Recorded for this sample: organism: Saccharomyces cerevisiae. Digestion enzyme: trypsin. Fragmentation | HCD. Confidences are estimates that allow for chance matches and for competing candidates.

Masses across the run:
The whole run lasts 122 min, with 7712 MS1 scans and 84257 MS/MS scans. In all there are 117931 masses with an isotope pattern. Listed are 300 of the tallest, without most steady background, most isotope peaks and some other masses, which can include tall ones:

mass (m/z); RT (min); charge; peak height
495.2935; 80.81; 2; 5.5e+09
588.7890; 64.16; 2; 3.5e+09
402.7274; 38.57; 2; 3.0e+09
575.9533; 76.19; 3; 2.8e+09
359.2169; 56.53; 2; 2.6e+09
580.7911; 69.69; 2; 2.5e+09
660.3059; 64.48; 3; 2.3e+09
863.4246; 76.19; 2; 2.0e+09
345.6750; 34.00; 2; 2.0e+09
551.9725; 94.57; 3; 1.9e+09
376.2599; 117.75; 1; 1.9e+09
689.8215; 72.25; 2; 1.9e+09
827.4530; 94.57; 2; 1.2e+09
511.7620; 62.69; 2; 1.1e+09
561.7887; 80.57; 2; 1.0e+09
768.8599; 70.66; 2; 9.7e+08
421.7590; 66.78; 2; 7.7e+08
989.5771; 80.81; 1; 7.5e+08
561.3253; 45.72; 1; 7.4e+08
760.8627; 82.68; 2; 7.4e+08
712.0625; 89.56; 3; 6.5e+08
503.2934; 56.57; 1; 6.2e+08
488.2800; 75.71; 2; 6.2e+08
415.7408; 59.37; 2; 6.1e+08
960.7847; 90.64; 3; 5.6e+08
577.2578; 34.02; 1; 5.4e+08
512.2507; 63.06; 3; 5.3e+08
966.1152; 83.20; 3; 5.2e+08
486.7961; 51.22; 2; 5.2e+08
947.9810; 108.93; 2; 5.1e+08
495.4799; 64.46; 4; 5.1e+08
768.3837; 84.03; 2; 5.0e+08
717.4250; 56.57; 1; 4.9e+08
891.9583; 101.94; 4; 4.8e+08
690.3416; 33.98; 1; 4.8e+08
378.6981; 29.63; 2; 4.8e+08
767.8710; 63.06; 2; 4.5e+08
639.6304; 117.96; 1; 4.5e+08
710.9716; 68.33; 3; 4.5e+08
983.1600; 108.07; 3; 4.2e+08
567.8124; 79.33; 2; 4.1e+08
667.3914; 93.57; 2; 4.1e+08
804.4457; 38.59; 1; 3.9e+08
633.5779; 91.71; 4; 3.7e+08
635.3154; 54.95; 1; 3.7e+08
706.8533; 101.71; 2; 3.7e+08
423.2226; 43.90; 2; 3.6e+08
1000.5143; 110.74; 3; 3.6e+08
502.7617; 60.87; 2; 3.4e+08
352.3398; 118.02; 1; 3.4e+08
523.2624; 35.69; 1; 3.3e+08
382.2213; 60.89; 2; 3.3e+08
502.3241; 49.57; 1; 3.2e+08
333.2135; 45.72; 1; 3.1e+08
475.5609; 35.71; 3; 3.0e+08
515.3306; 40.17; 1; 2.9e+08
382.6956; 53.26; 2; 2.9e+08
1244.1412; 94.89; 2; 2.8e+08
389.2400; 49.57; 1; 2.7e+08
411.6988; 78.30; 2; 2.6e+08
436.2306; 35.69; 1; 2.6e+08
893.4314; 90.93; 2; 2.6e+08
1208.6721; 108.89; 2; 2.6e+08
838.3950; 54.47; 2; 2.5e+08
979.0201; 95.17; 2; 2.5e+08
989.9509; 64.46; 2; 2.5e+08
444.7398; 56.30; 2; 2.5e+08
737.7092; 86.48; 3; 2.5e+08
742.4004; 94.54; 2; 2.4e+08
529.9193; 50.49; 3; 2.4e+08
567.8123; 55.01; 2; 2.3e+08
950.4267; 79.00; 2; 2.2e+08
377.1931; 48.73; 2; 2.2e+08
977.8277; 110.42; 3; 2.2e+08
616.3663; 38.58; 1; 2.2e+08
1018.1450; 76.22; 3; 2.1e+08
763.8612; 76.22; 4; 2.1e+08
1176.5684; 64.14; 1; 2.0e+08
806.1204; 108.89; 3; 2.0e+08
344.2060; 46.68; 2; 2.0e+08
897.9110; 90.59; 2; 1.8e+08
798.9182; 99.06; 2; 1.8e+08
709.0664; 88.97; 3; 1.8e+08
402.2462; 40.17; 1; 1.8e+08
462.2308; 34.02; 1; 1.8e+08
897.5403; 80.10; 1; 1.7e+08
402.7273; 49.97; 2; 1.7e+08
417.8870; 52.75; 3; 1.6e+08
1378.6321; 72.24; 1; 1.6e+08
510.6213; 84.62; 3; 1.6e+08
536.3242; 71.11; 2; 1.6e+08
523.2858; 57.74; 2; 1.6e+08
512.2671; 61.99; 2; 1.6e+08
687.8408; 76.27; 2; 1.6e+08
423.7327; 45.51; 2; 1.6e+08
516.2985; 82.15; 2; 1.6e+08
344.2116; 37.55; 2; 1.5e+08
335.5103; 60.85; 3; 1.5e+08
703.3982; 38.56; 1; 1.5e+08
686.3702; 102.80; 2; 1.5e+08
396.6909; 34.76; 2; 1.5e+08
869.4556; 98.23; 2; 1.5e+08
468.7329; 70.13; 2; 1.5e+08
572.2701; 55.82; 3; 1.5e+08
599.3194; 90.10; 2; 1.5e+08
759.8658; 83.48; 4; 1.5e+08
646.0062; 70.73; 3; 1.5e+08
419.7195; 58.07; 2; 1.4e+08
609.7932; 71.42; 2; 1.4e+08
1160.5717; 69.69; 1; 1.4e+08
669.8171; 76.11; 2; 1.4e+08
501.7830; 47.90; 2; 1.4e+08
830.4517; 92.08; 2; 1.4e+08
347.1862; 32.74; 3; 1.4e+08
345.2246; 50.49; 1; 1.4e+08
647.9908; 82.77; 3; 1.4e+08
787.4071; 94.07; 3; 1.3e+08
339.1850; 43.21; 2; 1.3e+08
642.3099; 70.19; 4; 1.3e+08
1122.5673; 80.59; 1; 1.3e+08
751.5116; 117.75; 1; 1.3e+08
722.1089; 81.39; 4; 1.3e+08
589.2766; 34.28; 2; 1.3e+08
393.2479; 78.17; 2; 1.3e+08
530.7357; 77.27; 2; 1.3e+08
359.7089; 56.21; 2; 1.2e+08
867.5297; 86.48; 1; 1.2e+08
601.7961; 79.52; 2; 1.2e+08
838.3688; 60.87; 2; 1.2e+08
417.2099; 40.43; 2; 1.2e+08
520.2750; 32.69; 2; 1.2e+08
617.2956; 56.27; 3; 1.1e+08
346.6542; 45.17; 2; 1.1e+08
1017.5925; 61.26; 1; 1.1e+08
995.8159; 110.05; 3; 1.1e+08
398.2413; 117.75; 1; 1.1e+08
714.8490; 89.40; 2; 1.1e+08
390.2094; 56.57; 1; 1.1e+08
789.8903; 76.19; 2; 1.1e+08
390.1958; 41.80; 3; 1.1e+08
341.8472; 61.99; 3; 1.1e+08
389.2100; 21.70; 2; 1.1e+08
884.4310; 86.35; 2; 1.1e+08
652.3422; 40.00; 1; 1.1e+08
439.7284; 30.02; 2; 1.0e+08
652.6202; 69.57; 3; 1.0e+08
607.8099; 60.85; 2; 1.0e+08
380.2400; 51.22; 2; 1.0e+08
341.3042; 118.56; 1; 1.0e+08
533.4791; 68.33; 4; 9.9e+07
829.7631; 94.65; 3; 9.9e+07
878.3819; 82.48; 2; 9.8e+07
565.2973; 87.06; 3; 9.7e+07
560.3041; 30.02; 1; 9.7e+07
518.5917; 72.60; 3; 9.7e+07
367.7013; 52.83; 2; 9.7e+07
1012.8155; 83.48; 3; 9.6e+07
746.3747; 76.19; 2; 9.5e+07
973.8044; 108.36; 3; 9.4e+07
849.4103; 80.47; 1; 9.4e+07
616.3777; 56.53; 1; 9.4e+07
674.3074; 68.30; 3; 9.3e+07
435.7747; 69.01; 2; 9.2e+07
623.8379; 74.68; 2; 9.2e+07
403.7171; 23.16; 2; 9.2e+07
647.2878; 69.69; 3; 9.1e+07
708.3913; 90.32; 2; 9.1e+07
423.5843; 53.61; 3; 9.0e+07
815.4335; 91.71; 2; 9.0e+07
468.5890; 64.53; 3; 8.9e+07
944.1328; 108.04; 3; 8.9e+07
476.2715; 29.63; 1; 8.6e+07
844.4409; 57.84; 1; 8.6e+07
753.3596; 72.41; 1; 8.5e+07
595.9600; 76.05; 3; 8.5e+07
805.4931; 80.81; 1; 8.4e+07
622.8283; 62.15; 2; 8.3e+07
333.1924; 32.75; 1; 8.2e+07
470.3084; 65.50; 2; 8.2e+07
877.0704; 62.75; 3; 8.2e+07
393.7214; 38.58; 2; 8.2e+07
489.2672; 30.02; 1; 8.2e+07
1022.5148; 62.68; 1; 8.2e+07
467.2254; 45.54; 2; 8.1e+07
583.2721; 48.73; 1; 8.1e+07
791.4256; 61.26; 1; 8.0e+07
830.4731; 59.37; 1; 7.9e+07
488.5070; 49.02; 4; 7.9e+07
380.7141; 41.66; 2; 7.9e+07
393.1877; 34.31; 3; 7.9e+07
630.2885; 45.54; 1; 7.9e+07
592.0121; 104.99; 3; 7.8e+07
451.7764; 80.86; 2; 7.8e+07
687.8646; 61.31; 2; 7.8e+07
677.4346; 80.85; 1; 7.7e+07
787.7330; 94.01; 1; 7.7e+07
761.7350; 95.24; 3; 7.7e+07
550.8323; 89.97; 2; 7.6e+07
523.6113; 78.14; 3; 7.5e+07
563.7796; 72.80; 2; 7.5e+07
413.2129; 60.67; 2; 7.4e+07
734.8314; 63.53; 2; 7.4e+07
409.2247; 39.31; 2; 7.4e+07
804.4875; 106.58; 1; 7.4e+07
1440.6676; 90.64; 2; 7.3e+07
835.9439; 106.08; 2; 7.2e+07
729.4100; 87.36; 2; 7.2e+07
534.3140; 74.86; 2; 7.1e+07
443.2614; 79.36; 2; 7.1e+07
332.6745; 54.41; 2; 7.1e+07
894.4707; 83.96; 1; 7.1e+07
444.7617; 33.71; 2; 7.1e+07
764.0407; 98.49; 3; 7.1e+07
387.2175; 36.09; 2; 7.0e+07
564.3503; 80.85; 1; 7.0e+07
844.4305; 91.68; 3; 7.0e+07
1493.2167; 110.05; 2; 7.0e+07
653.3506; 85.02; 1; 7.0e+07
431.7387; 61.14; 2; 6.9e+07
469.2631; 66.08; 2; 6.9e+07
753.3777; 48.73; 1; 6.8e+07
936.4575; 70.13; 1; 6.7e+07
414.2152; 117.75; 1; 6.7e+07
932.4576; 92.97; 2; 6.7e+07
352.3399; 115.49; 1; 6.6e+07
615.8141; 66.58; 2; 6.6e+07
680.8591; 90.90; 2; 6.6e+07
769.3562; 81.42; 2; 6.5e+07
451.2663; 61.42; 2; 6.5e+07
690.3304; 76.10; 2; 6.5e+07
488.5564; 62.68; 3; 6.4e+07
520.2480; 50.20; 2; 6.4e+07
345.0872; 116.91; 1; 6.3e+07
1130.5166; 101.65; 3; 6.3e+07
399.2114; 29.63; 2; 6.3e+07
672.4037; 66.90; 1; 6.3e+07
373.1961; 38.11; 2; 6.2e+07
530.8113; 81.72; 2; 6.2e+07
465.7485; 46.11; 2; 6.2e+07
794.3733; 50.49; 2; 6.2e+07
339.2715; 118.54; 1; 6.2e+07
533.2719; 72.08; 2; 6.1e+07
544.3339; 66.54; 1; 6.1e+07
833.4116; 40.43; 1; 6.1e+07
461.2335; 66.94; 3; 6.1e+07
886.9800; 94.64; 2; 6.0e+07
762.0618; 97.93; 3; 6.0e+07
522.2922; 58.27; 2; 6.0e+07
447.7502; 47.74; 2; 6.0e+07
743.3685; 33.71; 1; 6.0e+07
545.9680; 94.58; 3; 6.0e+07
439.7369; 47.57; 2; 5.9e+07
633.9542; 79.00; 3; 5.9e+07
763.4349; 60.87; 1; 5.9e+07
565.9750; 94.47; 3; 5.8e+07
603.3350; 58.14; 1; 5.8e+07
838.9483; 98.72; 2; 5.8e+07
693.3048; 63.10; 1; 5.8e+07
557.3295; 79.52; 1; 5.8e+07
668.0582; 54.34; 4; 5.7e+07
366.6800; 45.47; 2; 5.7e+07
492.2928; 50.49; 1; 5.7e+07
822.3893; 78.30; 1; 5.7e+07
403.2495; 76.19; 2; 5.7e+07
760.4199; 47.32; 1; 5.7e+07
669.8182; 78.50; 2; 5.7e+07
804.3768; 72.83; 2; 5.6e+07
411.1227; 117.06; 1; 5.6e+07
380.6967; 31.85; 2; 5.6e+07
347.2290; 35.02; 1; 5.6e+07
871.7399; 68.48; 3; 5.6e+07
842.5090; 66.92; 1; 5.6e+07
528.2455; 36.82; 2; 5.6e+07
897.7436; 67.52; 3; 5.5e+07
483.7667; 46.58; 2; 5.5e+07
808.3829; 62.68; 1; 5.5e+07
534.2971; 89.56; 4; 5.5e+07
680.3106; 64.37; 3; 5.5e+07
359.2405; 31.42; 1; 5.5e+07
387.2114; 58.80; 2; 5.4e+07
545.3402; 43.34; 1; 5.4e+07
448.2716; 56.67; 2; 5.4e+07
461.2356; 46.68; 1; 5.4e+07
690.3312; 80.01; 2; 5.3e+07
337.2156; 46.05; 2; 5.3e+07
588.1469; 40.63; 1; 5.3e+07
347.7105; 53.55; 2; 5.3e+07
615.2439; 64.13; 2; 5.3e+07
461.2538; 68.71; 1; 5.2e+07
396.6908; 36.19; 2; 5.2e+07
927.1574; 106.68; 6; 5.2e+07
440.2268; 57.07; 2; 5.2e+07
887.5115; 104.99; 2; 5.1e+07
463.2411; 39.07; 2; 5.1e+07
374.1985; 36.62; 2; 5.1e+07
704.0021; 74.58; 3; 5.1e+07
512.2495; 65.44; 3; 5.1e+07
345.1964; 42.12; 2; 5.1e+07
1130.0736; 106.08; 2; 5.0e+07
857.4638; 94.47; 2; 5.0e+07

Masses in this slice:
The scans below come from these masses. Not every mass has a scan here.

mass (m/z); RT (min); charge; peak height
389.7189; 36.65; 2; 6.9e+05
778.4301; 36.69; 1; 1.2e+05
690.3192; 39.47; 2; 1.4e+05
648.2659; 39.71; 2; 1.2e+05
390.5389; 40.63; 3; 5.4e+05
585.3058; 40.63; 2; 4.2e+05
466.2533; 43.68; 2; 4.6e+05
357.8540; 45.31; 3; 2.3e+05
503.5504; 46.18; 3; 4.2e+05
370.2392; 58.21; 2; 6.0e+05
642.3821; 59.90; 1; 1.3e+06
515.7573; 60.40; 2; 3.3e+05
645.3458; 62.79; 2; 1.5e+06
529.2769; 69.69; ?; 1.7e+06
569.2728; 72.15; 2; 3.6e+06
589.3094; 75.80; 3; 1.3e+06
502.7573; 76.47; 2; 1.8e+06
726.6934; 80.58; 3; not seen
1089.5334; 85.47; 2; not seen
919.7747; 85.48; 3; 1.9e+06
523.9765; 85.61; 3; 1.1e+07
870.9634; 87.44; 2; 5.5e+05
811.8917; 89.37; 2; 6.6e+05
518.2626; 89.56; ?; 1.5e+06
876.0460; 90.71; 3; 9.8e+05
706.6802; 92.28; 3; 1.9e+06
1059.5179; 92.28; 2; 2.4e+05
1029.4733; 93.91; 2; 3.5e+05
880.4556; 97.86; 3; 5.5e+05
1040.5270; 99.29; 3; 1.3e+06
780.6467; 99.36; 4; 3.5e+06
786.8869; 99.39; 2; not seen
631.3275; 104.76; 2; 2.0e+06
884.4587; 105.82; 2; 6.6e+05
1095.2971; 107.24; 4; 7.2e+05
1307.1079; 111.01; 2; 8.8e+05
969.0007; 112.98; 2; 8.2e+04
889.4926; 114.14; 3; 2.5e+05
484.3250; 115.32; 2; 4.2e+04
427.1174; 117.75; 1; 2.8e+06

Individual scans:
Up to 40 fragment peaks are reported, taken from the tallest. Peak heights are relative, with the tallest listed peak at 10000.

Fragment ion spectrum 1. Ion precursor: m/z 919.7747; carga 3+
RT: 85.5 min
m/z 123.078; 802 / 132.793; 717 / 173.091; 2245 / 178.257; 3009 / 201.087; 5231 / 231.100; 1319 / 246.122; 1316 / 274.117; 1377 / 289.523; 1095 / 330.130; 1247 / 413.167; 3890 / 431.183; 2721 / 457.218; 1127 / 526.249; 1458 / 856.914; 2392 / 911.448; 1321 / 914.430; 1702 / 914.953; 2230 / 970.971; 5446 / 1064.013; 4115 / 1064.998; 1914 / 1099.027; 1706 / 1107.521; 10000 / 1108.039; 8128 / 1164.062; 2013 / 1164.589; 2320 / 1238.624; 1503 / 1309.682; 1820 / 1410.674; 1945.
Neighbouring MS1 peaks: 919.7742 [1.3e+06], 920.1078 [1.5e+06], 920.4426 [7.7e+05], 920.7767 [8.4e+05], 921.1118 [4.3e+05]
Interpreted peaks:
| m/z | ion |
|---|---|
| 1238.624 | y10 |
| 1309.682 | y11 |
| 856.914 | y15 2+ |
| 914.430 | y16 2+ |
| 970.971 | y17 2+ |
| 1064.013 | y18 2+ |
| 1107.521 | y19 2+ |
| 1164.062 | y20 2+ |
| 201.087 | b2 |
| 330.130 | b3 |
| 431.183 | b4 |
| 1099.027 | y19-NH3 2+ |
| 413.167 | b4-H2O |
| 526.249 | b5-H2O |
| 173.091 | a2 |
| 246.122 | int(SW-CO) |
| 274.117 | int(SW) |
Interpretation: AEETISWLDSNTTASKEEFDDKLK [90%]

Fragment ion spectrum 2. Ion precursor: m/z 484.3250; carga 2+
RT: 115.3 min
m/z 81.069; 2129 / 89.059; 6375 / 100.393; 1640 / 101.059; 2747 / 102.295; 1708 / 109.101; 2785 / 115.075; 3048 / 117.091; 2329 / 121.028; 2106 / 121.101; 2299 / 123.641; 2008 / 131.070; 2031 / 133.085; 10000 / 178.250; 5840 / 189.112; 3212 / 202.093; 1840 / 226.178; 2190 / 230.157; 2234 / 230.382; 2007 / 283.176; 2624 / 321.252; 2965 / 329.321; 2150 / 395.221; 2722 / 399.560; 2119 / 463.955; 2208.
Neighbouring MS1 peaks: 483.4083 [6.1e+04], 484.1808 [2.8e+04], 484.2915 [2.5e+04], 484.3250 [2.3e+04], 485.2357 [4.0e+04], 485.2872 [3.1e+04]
Interpreted peaks: no ion series assigned
Interpretation: unassigned

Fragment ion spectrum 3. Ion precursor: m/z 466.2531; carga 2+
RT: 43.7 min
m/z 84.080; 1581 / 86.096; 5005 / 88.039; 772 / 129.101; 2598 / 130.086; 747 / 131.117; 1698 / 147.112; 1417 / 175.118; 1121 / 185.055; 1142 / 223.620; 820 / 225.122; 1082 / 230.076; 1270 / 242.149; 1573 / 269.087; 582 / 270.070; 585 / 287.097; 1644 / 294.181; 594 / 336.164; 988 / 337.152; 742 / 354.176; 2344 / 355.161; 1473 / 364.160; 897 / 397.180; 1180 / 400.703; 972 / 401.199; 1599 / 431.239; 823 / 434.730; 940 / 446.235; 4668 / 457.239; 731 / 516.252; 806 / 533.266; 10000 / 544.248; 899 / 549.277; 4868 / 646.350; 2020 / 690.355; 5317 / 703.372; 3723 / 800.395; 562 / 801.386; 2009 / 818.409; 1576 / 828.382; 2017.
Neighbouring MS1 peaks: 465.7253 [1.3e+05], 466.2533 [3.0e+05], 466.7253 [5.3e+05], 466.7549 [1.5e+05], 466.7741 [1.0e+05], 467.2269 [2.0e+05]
Interpreted peaks:
| m/z | ion |
|---|---|
| 147.112 | y1 |
| 294.181 | y2 |
| 431.239 | y3 |
| 690.355 | y6 |
| 818.409 | y7 |
| 242.149 | b2 |
| 129.101 | y1-H2O |
| 130.086 | y1-NH3 |
| 800.395 | y7-H2O |
| 801.386 | y7-NH3 |
| 400.703 | y7-H2O 2+ |
| 401.199 | y7-NH3 2+ |
| 225.122 | b2-NH3 |
| 397.180 | int(SATH) |
| 84.080 | Imm-K-NH3 |
| 86.096 | Imm-L/I |
Interpretation: IQSATHFK [99%]

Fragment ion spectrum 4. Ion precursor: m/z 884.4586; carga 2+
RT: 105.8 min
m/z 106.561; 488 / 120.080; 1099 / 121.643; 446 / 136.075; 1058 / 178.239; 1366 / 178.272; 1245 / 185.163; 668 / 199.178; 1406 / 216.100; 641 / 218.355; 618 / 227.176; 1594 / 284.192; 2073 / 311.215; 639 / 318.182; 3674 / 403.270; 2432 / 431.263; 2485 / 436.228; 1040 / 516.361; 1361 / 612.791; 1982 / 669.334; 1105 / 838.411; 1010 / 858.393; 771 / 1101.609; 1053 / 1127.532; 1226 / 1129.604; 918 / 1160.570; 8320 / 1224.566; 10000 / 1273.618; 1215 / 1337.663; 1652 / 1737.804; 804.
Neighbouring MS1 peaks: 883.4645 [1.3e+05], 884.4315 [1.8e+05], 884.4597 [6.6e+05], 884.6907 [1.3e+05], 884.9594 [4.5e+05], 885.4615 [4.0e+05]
Interpreted peaks:
| m/z | ion |
|---|---|
| 436.228 | y3 |
| 838.411 | y7 |
| 1127.532 | y10 |
| 1224.566 | y11 |
| 612.791 | y11 2+ |
| 1337.663 | y12 |
| 669.334 | y12 2+ |
| 227.176 | b2 |
| 284.192 | b3 |
| 431.263 | b4 |
| 1160.570 | y11-CH4SO |
| 199.178 | a2 |
| 403.270 | a4 |
| 318.182 | int(LGF) |
| 120.080 | Imm-F |
Interpretation: LLGFLPSSDAM[Oxidation]AIFNR [90%]

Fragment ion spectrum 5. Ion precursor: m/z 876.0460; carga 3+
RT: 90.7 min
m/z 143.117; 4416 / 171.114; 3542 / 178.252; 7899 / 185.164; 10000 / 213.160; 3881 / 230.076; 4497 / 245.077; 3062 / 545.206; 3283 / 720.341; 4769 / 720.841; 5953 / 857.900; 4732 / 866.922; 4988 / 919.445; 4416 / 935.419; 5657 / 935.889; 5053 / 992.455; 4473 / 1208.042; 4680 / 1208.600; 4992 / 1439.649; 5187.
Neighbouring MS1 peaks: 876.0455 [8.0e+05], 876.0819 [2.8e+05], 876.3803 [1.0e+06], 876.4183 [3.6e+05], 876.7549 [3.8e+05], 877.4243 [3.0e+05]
Interpreted peaks:
| m/z | ion |
|---|---|
| 1439.649 | y12 |
| 720.341 | y12 2+ |
| 935.419 | y16 2+ |
| 171.114 | b2 |
| 143.117 | a2 |
| 720.841 | y12 2+ M+1 |
Interpretation: VANDDEIDEADPFHDFNSM[Oxidation]SLTK [60%]

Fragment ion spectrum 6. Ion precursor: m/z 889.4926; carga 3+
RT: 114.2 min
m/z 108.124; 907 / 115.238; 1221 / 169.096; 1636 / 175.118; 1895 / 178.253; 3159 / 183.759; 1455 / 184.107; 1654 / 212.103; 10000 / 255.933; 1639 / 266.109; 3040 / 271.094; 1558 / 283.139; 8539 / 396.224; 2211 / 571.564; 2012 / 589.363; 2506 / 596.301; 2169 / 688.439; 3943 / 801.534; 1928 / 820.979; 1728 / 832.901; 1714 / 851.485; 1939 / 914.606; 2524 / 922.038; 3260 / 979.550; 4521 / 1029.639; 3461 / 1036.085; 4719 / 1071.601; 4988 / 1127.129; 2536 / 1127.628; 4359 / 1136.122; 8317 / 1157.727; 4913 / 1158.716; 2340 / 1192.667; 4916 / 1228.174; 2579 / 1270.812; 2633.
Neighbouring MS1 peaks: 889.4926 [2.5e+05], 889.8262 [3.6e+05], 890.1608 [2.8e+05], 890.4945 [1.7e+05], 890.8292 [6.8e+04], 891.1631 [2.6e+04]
Interpreted peaks:
| m/z | ion |
|---|---|
| 175.118 | y1 |
| 589.363 | y5 |
| 688.439 | y6 |
| 801.534 | y7 |
| 914.606 | y8 |
| 1029.639 | y9 |
| 1157.727 | y10 |
| 1270.812 | y11 |
| 922.038 | y16 2+ |
| 979.550 | y17 2+ |
| 1036.085 | y18 2+ |
| 1071.601 | y19 2+ |
| 1136.122 | y20 2+ |
| 1192.667 | y21 2+ |
| 1228.174 | y22 2+ |
| 212.103 | b2 |
| 283.139 | b3 |
| 396.224 | b4 |
| 596.301 | b6 |
| 1127.129 | y20-H2O 2+ |
| 1127.628 | y20-NH3 2+ |
| 266.109 | b3-NH3 |
| 184.107 | a2 |
| 169.096 | int(PA) |
Interpretation: NPAIEALDSDQELIKDLLVSLTLR [99%]

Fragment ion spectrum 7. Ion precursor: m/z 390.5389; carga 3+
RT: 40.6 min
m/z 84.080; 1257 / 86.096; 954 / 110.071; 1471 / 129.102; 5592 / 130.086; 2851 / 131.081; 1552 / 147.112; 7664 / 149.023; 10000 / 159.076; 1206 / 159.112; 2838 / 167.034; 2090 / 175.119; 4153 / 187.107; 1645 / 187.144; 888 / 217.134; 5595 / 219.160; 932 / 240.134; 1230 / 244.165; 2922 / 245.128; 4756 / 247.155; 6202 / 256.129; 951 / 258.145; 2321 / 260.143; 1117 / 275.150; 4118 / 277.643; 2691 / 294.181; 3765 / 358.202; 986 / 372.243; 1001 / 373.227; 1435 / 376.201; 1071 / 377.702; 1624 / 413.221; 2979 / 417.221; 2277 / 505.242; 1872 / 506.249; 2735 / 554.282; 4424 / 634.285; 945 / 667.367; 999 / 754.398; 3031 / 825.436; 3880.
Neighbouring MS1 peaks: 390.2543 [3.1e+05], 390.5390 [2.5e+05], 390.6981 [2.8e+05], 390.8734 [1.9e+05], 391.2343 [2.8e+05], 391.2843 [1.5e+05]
Interpreted peaks:
| m/z | ion |
|---|---|
| 175.119 | y1 |
| 417.221 | y3 |
| 554.282 | y4 |
| 277.643 | y4 2+ |
| 667.367 | y5 |
| 754.398 | y6 |
| 377.702 | y6 2+ |
| 825.436 | y7 |
| 413.221 | y7 2+ |
| 159.076 | b2 |
| 131.081 | a2 |
| 240.134 | int(SVA-H2O) |
| 258.145 | int(SVA) |
| 86.096 | Imm-L/I |
| 110.071 | Imm-H |
Interpretation: ASSVASIHNQR [99%]

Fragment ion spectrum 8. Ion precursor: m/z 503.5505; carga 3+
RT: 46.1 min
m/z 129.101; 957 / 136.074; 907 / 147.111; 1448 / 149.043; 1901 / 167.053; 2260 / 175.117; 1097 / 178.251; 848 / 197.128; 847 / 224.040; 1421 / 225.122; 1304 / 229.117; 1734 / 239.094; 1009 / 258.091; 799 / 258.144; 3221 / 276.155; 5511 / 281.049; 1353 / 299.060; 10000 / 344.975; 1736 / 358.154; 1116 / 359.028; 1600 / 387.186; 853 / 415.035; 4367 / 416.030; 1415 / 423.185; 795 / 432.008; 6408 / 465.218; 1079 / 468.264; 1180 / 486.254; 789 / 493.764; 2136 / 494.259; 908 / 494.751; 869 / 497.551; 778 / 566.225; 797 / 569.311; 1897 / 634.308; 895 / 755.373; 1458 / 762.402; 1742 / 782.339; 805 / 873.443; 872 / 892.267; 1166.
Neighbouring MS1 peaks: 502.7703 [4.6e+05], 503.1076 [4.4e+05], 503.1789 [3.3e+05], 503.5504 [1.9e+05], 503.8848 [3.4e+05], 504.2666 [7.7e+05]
Interpreted peaks:
| m/z | ion |
|---|---|
| 175.117 | y1 |
| 468.264 | y4 |
| 569.311 | y5 |
| 755.373 | y7 |
| 465.218 | y8 2+ |
| 276.155 | y5-H2O 2+ |
| 136.074 | Imm-Y |
Interpretation: QC[+71.0371]YNC[+71.0371]GETGHVR [90%]

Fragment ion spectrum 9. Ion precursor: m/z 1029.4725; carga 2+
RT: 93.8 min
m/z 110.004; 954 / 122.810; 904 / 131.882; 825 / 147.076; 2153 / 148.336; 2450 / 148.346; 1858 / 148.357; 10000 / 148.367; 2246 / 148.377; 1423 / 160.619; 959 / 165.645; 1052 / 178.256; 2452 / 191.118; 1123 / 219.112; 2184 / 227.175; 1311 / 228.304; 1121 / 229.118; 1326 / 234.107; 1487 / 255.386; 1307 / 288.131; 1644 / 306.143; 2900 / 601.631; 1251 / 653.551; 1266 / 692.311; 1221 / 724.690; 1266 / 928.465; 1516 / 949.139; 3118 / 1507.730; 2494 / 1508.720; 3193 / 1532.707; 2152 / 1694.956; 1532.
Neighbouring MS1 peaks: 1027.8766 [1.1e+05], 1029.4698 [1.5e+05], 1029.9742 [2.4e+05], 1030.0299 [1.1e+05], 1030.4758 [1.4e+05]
Interpreted peaks:
| m/z | ion |
|---|---|
| 147.076 | y1 |
| 234.107 | y2 |
| 219.112 | b2 |
| 306.143 | b3 |
| 288.131 | b3-H2O |
| 191.118 | a2 |
Interpretation: AFSMNPAFQTSHTFSIGSQ [90%]

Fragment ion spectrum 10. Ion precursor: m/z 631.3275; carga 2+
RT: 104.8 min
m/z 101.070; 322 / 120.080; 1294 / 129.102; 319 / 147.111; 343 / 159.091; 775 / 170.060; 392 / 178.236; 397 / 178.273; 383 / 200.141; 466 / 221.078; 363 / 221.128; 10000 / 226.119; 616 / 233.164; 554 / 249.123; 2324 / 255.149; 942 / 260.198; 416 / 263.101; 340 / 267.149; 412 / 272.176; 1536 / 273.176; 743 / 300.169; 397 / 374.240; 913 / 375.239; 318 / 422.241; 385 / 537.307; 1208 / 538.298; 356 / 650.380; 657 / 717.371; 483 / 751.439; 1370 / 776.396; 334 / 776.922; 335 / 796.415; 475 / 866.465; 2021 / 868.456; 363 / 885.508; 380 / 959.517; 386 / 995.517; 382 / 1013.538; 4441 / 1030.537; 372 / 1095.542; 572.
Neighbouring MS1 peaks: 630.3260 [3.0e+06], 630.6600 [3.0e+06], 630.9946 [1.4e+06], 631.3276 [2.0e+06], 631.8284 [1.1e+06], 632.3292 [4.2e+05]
Interpreted peaks:
| m/z | ion |
|---|---|
| 147.111 | y1 |
| 260.198 | y2 |
| 374.240 | y3 |
| 537.307 | y4 |
| 650.380 | y5 |
| 751.439 | y6 |
| 866.465 | y7 |
| 1013.538 | y8 |
| 249.123 | b2 |
| 129.102 | y1-H2O |
| 995.517 | y8-H2O |
| 221.128 | a2 |
| 263.101 | int(FD) |
| 120.080 | Imm-F |
Interpretation: TFFDTLYNLK [99%]

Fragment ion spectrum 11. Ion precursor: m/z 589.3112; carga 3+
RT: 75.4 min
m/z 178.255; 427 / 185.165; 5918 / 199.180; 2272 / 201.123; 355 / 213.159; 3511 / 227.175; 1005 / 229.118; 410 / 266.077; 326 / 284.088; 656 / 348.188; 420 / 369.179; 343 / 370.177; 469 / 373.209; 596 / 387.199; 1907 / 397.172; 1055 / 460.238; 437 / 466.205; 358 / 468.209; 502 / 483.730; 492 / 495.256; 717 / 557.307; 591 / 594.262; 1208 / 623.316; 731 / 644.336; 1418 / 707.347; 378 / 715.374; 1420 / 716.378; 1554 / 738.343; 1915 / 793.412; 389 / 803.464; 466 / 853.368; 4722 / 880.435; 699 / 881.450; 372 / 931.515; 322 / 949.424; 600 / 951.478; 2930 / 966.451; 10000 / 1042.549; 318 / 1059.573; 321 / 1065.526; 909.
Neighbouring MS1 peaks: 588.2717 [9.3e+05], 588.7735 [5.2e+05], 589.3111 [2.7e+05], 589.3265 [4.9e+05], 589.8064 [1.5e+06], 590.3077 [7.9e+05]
Interpreted peaks:
| m/z | ion |
|---|---|
| 803.464 | y7 |
| 931.515 | y8 |
| 1059.573 | y9 |
| 466.205 | b4 |
| 594.262 | b5 |
| 707.347 | b6 |
| 1042.549 | y9-NH3 |
Interpretation: HDVNQIQQSLQSIQK [90%]

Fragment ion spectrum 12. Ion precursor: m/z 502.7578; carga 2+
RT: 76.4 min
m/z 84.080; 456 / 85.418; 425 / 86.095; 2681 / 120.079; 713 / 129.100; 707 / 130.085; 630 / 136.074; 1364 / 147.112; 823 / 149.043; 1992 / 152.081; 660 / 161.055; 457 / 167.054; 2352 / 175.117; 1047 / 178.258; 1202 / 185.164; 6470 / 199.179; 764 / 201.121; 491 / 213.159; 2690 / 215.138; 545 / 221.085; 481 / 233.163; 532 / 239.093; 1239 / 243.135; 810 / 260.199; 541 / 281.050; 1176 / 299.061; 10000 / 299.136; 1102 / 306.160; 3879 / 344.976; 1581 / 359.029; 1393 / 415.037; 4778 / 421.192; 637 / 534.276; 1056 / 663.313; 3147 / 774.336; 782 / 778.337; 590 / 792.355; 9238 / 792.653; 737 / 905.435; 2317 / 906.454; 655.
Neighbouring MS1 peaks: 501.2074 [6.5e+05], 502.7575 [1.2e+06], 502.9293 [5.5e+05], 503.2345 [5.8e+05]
Interpreted peaks:
| m/z | ion |
|---|---|
| 175.117 | y1 |
| 306.160 | y2 |
| 421.192 | y3 |
| 534.276 | y4 |
| 663.313 | y5 |
| 792.355 | y6 |
| 905.435 | y7 |
| 213.159 | b2 |
| 774.336 | y6-H2O |
| 185.164 | a2 |
| 215.138 | int(LE-CO) |
| 243.135 | int(LE) |
| 86.095 | Imm-L/I |
Interpretation: VLEELDMR [99%]

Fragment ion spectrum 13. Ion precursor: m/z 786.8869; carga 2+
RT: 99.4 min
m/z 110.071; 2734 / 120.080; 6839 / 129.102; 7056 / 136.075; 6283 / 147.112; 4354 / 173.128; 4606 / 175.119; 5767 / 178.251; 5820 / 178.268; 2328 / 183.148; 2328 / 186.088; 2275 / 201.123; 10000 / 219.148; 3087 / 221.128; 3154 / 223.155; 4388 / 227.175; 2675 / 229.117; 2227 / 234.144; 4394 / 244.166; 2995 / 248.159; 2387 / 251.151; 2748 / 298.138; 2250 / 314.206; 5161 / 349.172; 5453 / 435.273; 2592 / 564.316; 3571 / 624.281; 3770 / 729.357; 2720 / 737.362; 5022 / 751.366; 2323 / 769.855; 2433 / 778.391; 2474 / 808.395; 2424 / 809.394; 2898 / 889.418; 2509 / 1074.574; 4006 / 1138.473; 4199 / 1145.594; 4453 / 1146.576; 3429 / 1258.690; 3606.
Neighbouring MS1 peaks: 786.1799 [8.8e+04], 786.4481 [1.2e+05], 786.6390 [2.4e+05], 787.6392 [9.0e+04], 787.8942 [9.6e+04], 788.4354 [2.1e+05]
Interpreted peaks: no ion series assigned
Interpretation: no peptide assigned

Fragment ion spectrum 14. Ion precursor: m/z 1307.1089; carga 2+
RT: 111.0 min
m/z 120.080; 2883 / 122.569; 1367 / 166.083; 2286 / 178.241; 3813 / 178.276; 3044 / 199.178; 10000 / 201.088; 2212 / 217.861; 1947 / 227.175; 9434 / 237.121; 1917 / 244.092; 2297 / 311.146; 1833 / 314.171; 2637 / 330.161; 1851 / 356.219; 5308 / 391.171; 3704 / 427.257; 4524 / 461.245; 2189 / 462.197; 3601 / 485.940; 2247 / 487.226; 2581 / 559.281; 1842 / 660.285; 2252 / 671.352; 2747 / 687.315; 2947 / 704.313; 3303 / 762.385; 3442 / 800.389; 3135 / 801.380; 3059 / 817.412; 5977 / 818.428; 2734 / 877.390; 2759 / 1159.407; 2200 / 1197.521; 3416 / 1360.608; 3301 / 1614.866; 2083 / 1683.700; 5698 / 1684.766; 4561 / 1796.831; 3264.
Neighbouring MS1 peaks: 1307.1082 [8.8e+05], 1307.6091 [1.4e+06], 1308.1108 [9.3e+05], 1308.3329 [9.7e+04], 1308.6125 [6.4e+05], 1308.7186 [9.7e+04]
Interpreted peaks:
| m/z | ion |
|---|---|
| 237.121 | y2 |
| 487.226 | y4 |
| 762.385 | y6 |
| 1683.700 | y14 |
| 1796.831 | y15 |
| 227.175 | b2 |
| 356.219 | b3 |
| 427.257 | b4 |
| 817.412 | b7 |
| 671.352 | b6-NH3 |
| 800.389 | b7-NH3 |
| 199.178 | a2 |
| 201.088 | int(EA) |
| 244.092 | int(NE) |
| 314.171 | int(IEA) |
| 462.197 | int(EAFN) |
| 120.080 | Imm-F |
Interpretation: LIEAFNEIAEDSEQFDKFYSAF [90%]

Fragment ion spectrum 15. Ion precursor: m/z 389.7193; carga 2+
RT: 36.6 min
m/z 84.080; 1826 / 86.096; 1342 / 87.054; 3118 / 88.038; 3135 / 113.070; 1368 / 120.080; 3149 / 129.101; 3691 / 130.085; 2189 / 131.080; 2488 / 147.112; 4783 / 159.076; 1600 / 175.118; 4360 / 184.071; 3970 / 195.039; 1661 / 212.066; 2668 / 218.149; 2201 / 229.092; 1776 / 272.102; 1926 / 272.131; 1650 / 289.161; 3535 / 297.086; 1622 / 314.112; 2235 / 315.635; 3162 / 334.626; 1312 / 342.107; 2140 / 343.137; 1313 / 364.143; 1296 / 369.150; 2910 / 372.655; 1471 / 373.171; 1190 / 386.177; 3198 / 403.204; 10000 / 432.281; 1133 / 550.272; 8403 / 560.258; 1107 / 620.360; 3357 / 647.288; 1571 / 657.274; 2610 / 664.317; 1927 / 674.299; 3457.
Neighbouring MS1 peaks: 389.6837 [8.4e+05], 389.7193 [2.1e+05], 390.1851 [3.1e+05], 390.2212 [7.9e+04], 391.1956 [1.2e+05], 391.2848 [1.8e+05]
Interpreted peaks:
| m/z | ion |
|---|---|
| 147.112 | y1 |
| 218.149 | y2 |
| 432.281 | y4 |
| 620.360 | y6 |
| 159.076 | b2 |
| 129.101 | y1-H2O |
| 130.085 | y1-NH3 |
| 131.080 | a2 |
| 84.080 | Imm-K-NH3 |
| 86.096 | Imm-L/I |
Interpretation: GTSTTIAK [95%]

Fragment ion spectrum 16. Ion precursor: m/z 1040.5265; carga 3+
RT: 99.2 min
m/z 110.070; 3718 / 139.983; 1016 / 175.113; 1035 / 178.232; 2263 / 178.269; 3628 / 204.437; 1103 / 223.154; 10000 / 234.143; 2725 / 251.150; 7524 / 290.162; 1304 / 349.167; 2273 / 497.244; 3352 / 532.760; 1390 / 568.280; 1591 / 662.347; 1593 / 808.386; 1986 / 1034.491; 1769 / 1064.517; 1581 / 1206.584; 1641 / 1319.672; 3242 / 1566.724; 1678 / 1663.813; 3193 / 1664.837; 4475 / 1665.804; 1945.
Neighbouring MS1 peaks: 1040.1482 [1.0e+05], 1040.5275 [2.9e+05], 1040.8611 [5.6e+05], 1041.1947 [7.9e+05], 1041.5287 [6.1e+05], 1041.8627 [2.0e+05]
Interpreted peaks:
| m/z | ion |
|---|---|
| 234.143 | y2 |
| 349.167 | y3 |
| 662.347 | y6 |
| 1663.813 | y15 |
| 251.150 | b2 |
| 808.386 | b9 |
| 497.244 | b11 2+ |
| 1064.517 | b12 |
| 532.760 | b12 2+ |
| 568.280 | b13 2+ |
| 1319.672 | b15 |
| 223.154 | a2 |
| 110.070 | Imm-H |
Interpretation: HISGDGGLANAAAIAHPSFVSIEEIEAIDSK [90%]

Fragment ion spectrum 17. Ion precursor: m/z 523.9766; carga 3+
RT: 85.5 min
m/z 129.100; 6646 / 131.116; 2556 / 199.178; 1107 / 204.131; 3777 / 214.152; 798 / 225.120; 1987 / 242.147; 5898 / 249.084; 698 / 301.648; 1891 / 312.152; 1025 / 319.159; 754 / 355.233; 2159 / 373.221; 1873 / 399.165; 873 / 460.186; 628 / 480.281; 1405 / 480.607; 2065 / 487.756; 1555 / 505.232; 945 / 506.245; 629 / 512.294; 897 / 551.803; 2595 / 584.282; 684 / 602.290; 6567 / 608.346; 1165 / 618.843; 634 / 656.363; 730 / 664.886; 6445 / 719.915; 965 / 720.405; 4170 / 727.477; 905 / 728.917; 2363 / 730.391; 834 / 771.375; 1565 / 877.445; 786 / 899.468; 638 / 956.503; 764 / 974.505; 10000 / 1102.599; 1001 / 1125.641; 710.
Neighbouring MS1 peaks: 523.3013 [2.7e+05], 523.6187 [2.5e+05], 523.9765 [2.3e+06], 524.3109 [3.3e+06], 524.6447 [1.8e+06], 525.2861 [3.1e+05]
Interpreted peaks:
| m/z | ion |
|---|---|
| 204.131 | y2 |
| 319.159 | y3 |
| 505.232 | y4 |
| 602.290 | y5 |
| 301.648 | y5 2+ |
| 730.391 | y6 |
| 877.445 | y7 |
| 974.505 | y8 |
| 487.756 | y8 2+ |
| 1102.599 | y9 |
| 551.803 | y9 2+ |
| 608.346 | y10 2+ |
| 664.886 | y11 2+ |
| 728.917 | y12 2+ |
| 242.147 | b2 |
| 355.233 | b3 |
| 129.100 | y1-H2O |
| 584.282 | y5-H2O |
| 956.503 | y8-H2O |
| 656.363 | y11-NH3 2+ |
| 719.915 | y12-H2O 2+ |
| 720.405 | y12-NH3 2+ |
| 225.120 | b2-NH3 |
| 214.152 | a2 |
| 373.221 | int(KPF) |
| 399.165 | int(PWD) |
| 771.375 | int(PFKPWD) |
Interpretation: LQLLKPFKPWDGK [99%]

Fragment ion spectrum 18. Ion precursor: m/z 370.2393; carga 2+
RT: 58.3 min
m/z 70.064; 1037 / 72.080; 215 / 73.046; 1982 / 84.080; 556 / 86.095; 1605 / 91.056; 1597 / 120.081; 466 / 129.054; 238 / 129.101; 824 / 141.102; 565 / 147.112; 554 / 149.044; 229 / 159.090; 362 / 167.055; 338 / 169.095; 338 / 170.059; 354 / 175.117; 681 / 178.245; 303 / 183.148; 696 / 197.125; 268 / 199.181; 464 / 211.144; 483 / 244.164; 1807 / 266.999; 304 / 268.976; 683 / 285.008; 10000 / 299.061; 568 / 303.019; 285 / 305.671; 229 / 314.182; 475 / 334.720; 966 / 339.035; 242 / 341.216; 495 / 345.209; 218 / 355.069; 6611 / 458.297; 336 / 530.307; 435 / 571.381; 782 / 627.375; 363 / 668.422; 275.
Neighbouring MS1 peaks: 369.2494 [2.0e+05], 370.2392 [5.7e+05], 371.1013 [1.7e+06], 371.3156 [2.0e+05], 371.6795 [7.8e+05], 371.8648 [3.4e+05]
Interpreted peaks:
| m/z | ion |
|---|---|
| 147.112 | y1 |
| 244.164 | y2 |
| 345.209 | y3 |
| 458.297 | y4 |
| 571.381 | y5 |
| 668.422 | y6 |
| 334.720 | y6 2+ |
| 169.095 | b2 |
| 129.101 | y1-H2O |
| 141.102 | a2 |
| 70.064 | Imm-P |
| 84.080 | Imm-K-NH3 |
| 86.095 | Imm-L/I |
Interpretation: APLITPK [90%]

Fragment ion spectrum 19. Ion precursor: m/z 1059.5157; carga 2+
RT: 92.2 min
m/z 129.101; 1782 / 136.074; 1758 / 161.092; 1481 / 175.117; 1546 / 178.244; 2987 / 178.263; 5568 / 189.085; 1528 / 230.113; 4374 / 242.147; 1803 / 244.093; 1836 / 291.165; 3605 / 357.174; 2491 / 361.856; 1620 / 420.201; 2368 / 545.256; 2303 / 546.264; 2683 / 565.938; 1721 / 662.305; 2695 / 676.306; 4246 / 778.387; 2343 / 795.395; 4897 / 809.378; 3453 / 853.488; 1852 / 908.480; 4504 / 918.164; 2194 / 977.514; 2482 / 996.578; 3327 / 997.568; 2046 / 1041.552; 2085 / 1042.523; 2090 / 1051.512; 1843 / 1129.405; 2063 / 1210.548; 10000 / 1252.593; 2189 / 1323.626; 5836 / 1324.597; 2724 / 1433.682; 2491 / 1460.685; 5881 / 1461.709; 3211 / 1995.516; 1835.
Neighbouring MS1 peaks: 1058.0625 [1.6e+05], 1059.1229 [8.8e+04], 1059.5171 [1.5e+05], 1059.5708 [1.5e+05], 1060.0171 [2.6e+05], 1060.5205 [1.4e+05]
Interpreted peaks:
| m/z | ion |
|---|---|
| 291.165 | y3 |
| 420.201 | y4 |
| 662.305 | y6 |
| 809.378 | y7 |
| 1210.548 | y10 |
| 1323.626 | y11 |
| 1460.685 | y12 |
| 189.085 | b2 |
| 545.256 | b5 |
| 795.395 | b7 |
| 908.480 | b8 |
| 129.101 | y1-H2O |
| 977.514 | b9-H2O |
| 161.092 | a2 |
| 242.147 | int(LQ) |
| 244.093 | int(QD) |
| 357.174 | int(LQD) |
Interpretation: TSLQDIHISWQFNQEGSK [99%]

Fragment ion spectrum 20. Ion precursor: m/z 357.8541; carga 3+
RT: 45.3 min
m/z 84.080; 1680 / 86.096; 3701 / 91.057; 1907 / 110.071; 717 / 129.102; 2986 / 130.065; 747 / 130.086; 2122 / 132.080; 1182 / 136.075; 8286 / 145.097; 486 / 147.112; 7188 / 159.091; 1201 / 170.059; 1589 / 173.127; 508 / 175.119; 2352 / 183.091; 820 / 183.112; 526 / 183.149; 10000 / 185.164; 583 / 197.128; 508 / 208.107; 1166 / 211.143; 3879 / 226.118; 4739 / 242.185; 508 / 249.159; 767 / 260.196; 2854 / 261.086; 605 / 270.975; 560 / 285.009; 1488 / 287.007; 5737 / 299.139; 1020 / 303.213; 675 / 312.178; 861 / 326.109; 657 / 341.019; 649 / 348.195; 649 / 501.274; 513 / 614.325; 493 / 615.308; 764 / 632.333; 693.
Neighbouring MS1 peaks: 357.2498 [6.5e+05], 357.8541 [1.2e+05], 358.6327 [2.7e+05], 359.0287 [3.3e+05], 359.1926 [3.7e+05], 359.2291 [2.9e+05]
Interpreted peaks:
| m/z | ion |
|---|---|
| 147.112 | y1 |
| 632.333 | y5 |
| 129.102 | y1-H2O |
| 130.086 | y1-NH3 |
| 614.325 | y5-H2O |
| 615.308 | y5-NH3 |
| 249.159 | a2 |
| 84.080 | Imm-K-NH3 |
| 86.096 | Imm-L/I |
| 136.075 | Imm-Y |
Interpretation: LYYQDNKK [90%]

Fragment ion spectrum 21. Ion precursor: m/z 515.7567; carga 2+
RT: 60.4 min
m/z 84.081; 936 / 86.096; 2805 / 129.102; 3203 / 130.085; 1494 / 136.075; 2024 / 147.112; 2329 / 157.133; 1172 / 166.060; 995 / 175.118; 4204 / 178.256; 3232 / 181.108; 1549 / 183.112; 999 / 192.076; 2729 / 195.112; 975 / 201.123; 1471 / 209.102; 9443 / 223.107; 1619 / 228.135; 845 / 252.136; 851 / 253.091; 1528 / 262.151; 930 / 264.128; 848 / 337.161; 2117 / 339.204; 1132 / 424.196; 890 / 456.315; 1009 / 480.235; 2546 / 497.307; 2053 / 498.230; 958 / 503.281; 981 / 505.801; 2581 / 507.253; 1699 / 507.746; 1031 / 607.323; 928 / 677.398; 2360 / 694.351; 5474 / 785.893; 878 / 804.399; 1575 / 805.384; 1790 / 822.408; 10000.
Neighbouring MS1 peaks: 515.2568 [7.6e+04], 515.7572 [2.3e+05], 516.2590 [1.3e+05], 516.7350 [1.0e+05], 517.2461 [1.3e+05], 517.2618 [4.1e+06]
Interpreted peaks:
| m/z | ion |
|---|---|
| 175.118 | y1 |
| 607.323 | y5 |
| 694.351 | y6 |
| 822.408 | y7 |
| 480.235 | y8 2+ |
| 209.102 | b2 |
| 337.161 | b3 |
| 424.196 | b4 |
| 804.399 | y7-H2O |
| 805.384 | y7-NH3 |
| 181.108 | a2 |
| 86.096 | Imm-L/I |
Interpretation: AHQSFGIDR [99%]

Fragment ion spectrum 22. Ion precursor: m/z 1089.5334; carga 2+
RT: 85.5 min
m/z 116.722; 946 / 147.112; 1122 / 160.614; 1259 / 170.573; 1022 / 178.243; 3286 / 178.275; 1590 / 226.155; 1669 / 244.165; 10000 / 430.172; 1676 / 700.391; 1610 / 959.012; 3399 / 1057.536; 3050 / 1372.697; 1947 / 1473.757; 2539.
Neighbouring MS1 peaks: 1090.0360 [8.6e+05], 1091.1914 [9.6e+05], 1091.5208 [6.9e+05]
Interpreted peaks:
| m/z | ion |
|---|---|
| 147.112 | y1 |
| 244.165 | y2 |
| 700.391 | y7 |
| 1372.697 | y13 |
| 1473.757 | y14 |
| 430.172 | b4 |
| 226.155 | y2-H2O |
Interpretation: M[Oxidation]NPAFQTSHTFSIGSQALPK [90%]

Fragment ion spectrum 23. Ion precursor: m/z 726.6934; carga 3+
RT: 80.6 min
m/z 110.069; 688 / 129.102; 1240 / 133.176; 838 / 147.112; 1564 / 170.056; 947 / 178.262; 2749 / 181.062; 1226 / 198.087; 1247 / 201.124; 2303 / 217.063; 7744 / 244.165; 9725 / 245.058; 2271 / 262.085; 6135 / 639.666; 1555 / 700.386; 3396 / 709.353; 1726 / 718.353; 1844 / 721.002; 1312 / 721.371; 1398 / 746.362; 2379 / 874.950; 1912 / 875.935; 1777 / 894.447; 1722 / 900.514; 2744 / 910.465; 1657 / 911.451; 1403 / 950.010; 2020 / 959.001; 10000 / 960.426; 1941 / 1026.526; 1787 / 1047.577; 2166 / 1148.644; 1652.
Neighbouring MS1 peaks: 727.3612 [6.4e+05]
The same neutral mass as scan 22, in a different charge state, but 5 min earlier. Recurring here: scan 22's y1, y2 and y7.
Interpreted peaks:
| m/z | ion |
|---|---|
| 147.112 | y1 |
| 244.165 | y2 |
| 700.386 | y7 |
| 900.514 | y9 |
| 1047.577 | y10 |
| 1148.644 | y11 |
| 874.950 | y16 2+ |
| 910.465 | y17 2+ |
| 959.001 | y18 2+ |
| 639.666 | y18 3+ |
| 262.085 | b2 |
| 129.102 | y1-H2O |
| 198.087 | b2-CH4SO |
| 245.058 | b2-NH3 |
| 201.124 | int(SI) |
| 110.069 | Imm-H |
Interpretation: M[Oxidation]NPAFQTSHTFSIGSQALPK [90%]

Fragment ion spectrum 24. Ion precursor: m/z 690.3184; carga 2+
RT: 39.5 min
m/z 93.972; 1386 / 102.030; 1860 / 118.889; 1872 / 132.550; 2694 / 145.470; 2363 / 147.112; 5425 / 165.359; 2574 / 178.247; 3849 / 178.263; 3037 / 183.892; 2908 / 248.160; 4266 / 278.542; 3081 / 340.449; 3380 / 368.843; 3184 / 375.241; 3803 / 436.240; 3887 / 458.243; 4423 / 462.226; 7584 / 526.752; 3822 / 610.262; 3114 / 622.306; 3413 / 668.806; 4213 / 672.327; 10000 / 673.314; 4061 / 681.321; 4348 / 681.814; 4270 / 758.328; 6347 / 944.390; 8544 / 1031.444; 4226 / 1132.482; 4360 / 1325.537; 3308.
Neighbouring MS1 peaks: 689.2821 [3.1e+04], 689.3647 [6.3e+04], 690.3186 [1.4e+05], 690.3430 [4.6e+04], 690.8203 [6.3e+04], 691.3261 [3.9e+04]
Interpreted peaks:
| m/z | ion |
|---|---|
| 147.112 | y1 |
| 248.160 | y2 |
| 436.240 | y4 |
| 622.306 | y6 |
| 758.328 | b6 |
| 944.390 | b8 |
| 1031.444 | b9 |
| 1132.482 | b10 |
| 681.321 | precursor-H2O 2+ |
| 681.814 | precursor-NH3 2+ |
Interpretation: LERDEDADSTTK [85%]

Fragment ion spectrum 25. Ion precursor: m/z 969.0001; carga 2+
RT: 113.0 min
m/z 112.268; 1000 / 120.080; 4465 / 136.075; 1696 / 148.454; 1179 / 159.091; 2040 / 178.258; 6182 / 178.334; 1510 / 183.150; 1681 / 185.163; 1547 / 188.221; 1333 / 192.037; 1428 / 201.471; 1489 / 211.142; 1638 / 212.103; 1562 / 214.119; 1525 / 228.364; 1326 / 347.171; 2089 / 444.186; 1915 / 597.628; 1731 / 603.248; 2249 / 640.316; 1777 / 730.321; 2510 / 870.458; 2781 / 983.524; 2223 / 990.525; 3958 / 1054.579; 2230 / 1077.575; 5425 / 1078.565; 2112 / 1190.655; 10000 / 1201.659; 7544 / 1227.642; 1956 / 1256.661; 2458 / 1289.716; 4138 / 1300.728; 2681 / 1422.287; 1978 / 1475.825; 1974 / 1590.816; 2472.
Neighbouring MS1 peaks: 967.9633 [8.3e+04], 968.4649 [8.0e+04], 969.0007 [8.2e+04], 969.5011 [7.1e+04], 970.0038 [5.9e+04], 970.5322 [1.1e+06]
Interpreted peaks:
| m/z | ion |
|---|---|
| 990.525 | y8 |
| 1077.575 | y9 |
| 1190.655 | y10 |
| 1289.716 | y11 |
| 1475.825 | y12 |
| 1590.816 | y13 |
| 347.171 | b3 |
| 444.186 | b4-H2O |
| 730.321 | b6-NH3 |
| 120.080 | Imm-F |
| 159.091 | Imm-W |
Interpretation: QAFDWVLSNIEAQFLR [90%]

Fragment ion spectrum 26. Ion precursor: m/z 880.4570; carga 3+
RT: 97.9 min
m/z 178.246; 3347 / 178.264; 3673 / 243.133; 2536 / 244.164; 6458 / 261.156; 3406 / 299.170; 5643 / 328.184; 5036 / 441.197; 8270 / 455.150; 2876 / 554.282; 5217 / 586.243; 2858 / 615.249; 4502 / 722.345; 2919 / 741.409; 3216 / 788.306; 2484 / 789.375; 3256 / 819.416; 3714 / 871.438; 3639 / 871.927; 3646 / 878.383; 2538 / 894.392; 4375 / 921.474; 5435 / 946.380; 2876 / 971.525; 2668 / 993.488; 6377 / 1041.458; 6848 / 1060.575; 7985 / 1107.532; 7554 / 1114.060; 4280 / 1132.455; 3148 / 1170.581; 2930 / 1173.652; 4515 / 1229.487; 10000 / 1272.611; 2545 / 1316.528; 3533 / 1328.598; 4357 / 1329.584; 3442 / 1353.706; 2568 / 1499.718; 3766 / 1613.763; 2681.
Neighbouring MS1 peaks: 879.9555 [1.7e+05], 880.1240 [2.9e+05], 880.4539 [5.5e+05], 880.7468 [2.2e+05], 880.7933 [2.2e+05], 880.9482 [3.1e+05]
Interpreted peaks: no ion series assigned
Interpretation: no confident match

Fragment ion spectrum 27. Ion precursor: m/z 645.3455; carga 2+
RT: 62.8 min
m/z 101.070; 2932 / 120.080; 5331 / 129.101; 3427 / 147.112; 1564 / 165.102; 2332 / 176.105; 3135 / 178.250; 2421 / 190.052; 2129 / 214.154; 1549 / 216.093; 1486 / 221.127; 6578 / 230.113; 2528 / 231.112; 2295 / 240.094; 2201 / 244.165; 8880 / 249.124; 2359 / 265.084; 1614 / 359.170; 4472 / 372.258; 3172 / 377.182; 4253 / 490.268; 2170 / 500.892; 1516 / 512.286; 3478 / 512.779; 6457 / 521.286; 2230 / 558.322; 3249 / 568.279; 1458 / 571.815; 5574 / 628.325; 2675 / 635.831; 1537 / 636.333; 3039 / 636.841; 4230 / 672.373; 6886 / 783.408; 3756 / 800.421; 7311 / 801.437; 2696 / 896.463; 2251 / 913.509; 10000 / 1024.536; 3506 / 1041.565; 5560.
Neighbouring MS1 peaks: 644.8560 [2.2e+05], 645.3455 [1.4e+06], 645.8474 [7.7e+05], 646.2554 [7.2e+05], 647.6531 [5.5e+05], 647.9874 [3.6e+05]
Interpreted peaks:
| m/z | ion |
|---|---|
| 147.112 | y1 |
| 244.165 | y2 |
| 372.258 | y3 |
| 558.322 | y5 |
| 672.373 | y6 |
| 800.421 | y7 |
| 913.509 | y8 |
| 1041.565 | y9 |
| 521.286 | y9 2+ |
| 571.815 | y10 2+ |
| 249.124 | b2 |
| 377.182 | b3 |
| 490.268 | b4 |
| 129.101 | y1-H2O |
| 783.408 | y7-NH3 |
| 1024.536 | y9-NH3 |
| 512.286 | y9-H2O 2+ |
| 512.779 | y9-NH3 2+ |
| 231.112 | b2-H2O |
| 359.170 | b3-H2O |
| 221.127 | a2 |
| 636.333 | precursor-H2O 2+ |
| 636.841 | precursor-NH3 2+ |
| 230.113 | int(TQ) |
| 101.070 | Imm-Q |
| 120.080 | Imm-F |
Interpretation: FTQLQNGEKPK [99%]

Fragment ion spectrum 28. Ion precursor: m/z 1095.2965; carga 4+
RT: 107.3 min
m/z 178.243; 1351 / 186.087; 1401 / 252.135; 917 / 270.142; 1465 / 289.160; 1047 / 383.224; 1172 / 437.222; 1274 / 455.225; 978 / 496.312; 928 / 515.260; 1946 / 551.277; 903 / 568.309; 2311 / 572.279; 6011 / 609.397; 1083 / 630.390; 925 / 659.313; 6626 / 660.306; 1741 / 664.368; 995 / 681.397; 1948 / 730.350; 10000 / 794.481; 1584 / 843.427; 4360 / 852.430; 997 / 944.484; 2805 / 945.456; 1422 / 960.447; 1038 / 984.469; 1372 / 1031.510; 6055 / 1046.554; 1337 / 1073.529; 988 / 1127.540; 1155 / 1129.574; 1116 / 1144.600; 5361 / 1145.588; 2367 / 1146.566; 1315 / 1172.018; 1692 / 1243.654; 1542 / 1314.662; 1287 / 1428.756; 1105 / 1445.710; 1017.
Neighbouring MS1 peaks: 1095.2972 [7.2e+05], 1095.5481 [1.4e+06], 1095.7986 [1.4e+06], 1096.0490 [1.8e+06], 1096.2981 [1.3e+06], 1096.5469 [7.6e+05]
Interpreted peaks: no ion series assigned
Interpretation: unidentified

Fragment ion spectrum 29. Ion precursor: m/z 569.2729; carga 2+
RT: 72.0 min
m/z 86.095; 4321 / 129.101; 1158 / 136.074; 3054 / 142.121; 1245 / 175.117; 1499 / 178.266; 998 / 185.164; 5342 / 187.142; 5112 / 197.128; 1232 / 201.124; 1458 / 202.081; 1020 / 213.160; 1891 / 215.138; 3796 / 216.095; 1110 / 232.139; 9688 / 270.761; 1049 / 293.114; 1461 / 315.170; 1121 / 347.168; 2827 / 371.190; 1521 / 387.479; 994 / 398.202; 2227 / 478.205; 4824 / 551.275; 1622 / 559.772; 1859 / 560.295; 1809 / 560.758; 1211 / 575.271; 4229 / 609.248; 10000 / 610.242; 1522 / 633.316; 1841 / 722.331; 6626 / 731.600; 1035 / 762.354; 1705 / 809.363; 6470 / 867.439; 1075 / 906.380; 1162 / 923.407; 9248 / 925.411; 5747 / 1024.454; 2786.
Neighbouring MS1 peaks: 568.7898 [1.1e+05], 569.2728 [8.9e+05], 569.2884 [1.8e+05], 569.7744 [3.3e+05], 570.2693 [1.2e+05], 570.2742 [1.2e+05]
Interpreted peaks:
| m/z | ion |
|---|---|
| 175.117 | y1 |
| 478.205 | y3 |
| 609.248 | y4 |
| 722.331 | y5 |
| 809.363 | y6 |
| 923.407 | y7 |
| 1024.454 | y8 |
| 215.138 | b2 |
| 906.380 | y7-NH3 |
| 197.128 | b2-H2O |
| 398.202 | b4-H2O |
| 187.142 | a2 |
| 560.758 | precursor-NH3 2+ |
| 201.124 | int(SL) |
| 202.081 | int(NS) |
| 86.095 | Imm-L/I |
Interpretation: LTNSLMEC[+71.0371]R [55%]; else LTNLSMEC[+71.0371]R [20%]
Two adjacent residues could be the other way round.

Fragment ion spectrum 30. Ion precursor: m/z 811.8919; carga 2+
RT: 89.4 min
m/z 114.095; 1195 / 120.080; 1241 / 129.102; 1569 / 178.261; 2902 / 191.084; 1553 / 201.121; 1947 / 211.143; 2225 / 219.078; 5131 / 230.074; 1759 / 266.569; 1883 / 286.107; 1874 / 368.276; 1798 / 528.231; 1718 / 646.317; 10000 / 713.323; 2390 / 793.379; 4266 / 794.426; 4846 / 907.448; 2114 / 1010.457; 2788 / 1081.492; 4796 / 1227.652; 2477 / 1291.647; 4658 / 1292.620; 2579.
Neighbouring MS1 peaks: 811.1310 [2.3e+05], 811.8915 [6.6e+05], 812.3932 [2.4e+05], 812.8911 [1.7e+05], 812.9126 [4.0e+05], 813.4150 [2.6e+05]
Interpreted peaks:
| m/z | ion |
|---|---|
| 1010.457 | y9 |
| 1081.492 | y10 |
| 646.317 | y12 2+ |
| 219.078 | b2 |
| 129.102 | y1-H2O |
| 191.084 | a2 |
Interpretation: SMIPLADM[Oxidation]LNADTSK [90%]

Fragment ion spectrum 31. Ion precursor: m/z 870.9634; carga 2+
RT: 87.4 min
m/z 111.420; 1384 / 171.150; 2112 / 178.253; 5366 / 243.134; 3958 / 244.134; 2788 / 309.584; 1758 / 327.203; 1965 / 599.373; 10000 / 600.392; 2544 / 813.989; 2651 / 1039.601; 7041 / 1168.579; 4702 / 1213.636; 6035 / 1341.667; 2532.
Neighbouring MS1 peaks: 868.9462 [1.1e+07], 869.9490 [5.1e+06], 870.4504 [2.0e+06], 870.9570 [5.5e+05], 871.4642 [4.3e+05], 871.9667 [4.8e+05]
Interpreted peaks:
| m/z | ion |
|---|---|
| 599.373 | y5 |
| 1039.601 | y9 |
| 1213.636 | y10 |
| 327.203 | b3 |
| 171.150 | a2 |
| 243.134 | int(EI) |
Interpretation: VVQSNC[+71.0371]PETIPEILK [90%]

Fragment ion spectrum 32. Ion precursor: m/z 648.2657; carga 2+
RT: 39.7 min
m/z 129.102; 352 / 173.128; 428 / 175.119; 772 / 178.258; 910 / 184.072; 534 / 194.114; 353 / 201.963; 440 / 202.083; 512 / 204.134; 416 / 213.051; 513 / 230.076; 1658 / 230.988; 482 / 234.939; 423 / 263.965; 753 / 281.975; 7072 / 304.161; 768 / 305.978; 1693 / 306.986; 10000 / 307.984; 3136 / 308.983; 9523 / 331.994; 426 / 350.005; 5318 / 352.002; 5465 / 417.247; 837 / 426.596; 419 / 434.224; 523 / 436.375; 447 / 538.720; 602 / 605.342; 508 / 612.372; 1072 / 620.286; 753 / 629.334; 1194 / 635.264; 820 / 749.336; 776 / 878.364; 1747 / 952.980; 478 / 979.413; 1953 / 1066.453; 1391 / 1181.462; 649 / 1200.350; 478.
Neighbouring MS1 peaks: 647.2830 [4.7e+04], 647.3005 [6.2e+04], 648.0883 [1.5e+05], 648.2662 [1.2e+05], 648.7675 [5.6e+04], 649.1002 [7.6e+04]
Interpreted peaks:
| m/z | ion |
|---|---|
| 204.134 | y2 |
| 434.224 | y4 |
| 620.286 | y6 |
| 749.336 | y7 |
| 878.364 | y8 |
| 979.413 | y9 |
| 1066.453 | y10 |
| 1181.462 | y11 |
| 230.076 | b2 |
| 129.102 | y1-H2O |
| 213.051 | b2-NH3 |
| 202.083 | a2 |
Interpretation: NDSTEEDATEGK [99%]

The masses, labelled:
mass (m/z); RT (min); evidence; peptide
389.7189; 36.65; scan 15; GTSTTIAK
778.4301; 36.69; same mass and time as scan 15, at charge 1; GTSTTIAK
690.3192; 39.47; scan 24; LERDEDADSTTK
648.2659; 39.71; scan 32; NDSTEEDATEGK
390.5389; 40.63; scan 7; ASSVASIHNQR
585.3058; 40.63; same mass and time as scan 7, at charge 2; ASSVASIHNQR
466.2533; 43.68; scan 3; IQSATHFK
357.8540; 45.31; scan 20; LYYQDNKK
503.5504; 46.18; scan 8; QC[+71.0371]YNC[+71.0371]GETGHVR
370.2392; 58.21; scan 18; APLITPK
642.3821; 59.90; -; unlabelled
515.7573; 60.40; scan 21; AHQSFGIDR
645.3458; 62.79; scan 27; FTQLQNGEKPK
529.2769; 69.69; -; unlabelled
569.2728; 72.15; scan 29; LTNSLMEC[+71.0371]R (uncertain)
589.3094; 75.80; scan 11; HDVNQIQQSLQSIQK
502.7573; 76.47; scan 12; VLEELDMR
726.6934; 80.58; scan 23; M[Oxidation]NPAFQTSHTFSIGSQALPK
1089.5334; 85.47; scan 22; M[Oxidation]NPAFQTSHTFSIGSQALPK
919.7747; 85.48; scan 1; AEETISWLDSNTTASKEEFDDKLK
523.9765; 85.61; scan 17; LQLLKPFKPWDGK
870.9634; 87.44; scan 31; VVQSNC[+71.0371]PETIPEILK
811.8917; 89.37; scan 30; SMIPLADM[Oxidation]LNADTSK
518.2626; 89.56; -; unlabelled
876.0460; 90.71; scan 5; VANDDEIDEADPFHDFNSM[Oxidation]SLTK (uncertain)
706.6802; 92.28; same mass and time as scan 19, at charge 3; TSLQDIHISWQFNQEGSK
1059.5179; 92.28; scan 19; TSLQDIHISWQFNQEGSK
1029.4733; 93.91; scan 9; AFSMNPAFQTSHTFSIGSQ
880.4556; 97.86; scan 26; unlabelled
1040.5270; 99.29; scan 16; HISGDGGLANAAAIAHPSFVSIEEIEAIDSK
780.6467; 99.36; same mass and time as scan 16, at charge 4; HISGDGGLANAAAIAHPSFVSIEEIEAIDSK
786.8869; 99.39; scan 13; unlabelled
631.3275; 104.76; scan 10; TFFDTLYNLK
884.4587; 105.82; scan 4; LLGFLPSSDAM[Oxidation]AIFNR
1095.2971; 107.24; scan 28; unlabelled
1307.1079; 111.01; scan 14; LIEAFNEIAEDSEQFDKFYSAF
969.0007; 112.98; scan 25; QAFDWVLSNIEAQFLR
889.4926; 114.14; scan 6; NPAIEALDSDQELIKDLLVSLTLR
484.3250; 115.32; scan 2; unlabelled
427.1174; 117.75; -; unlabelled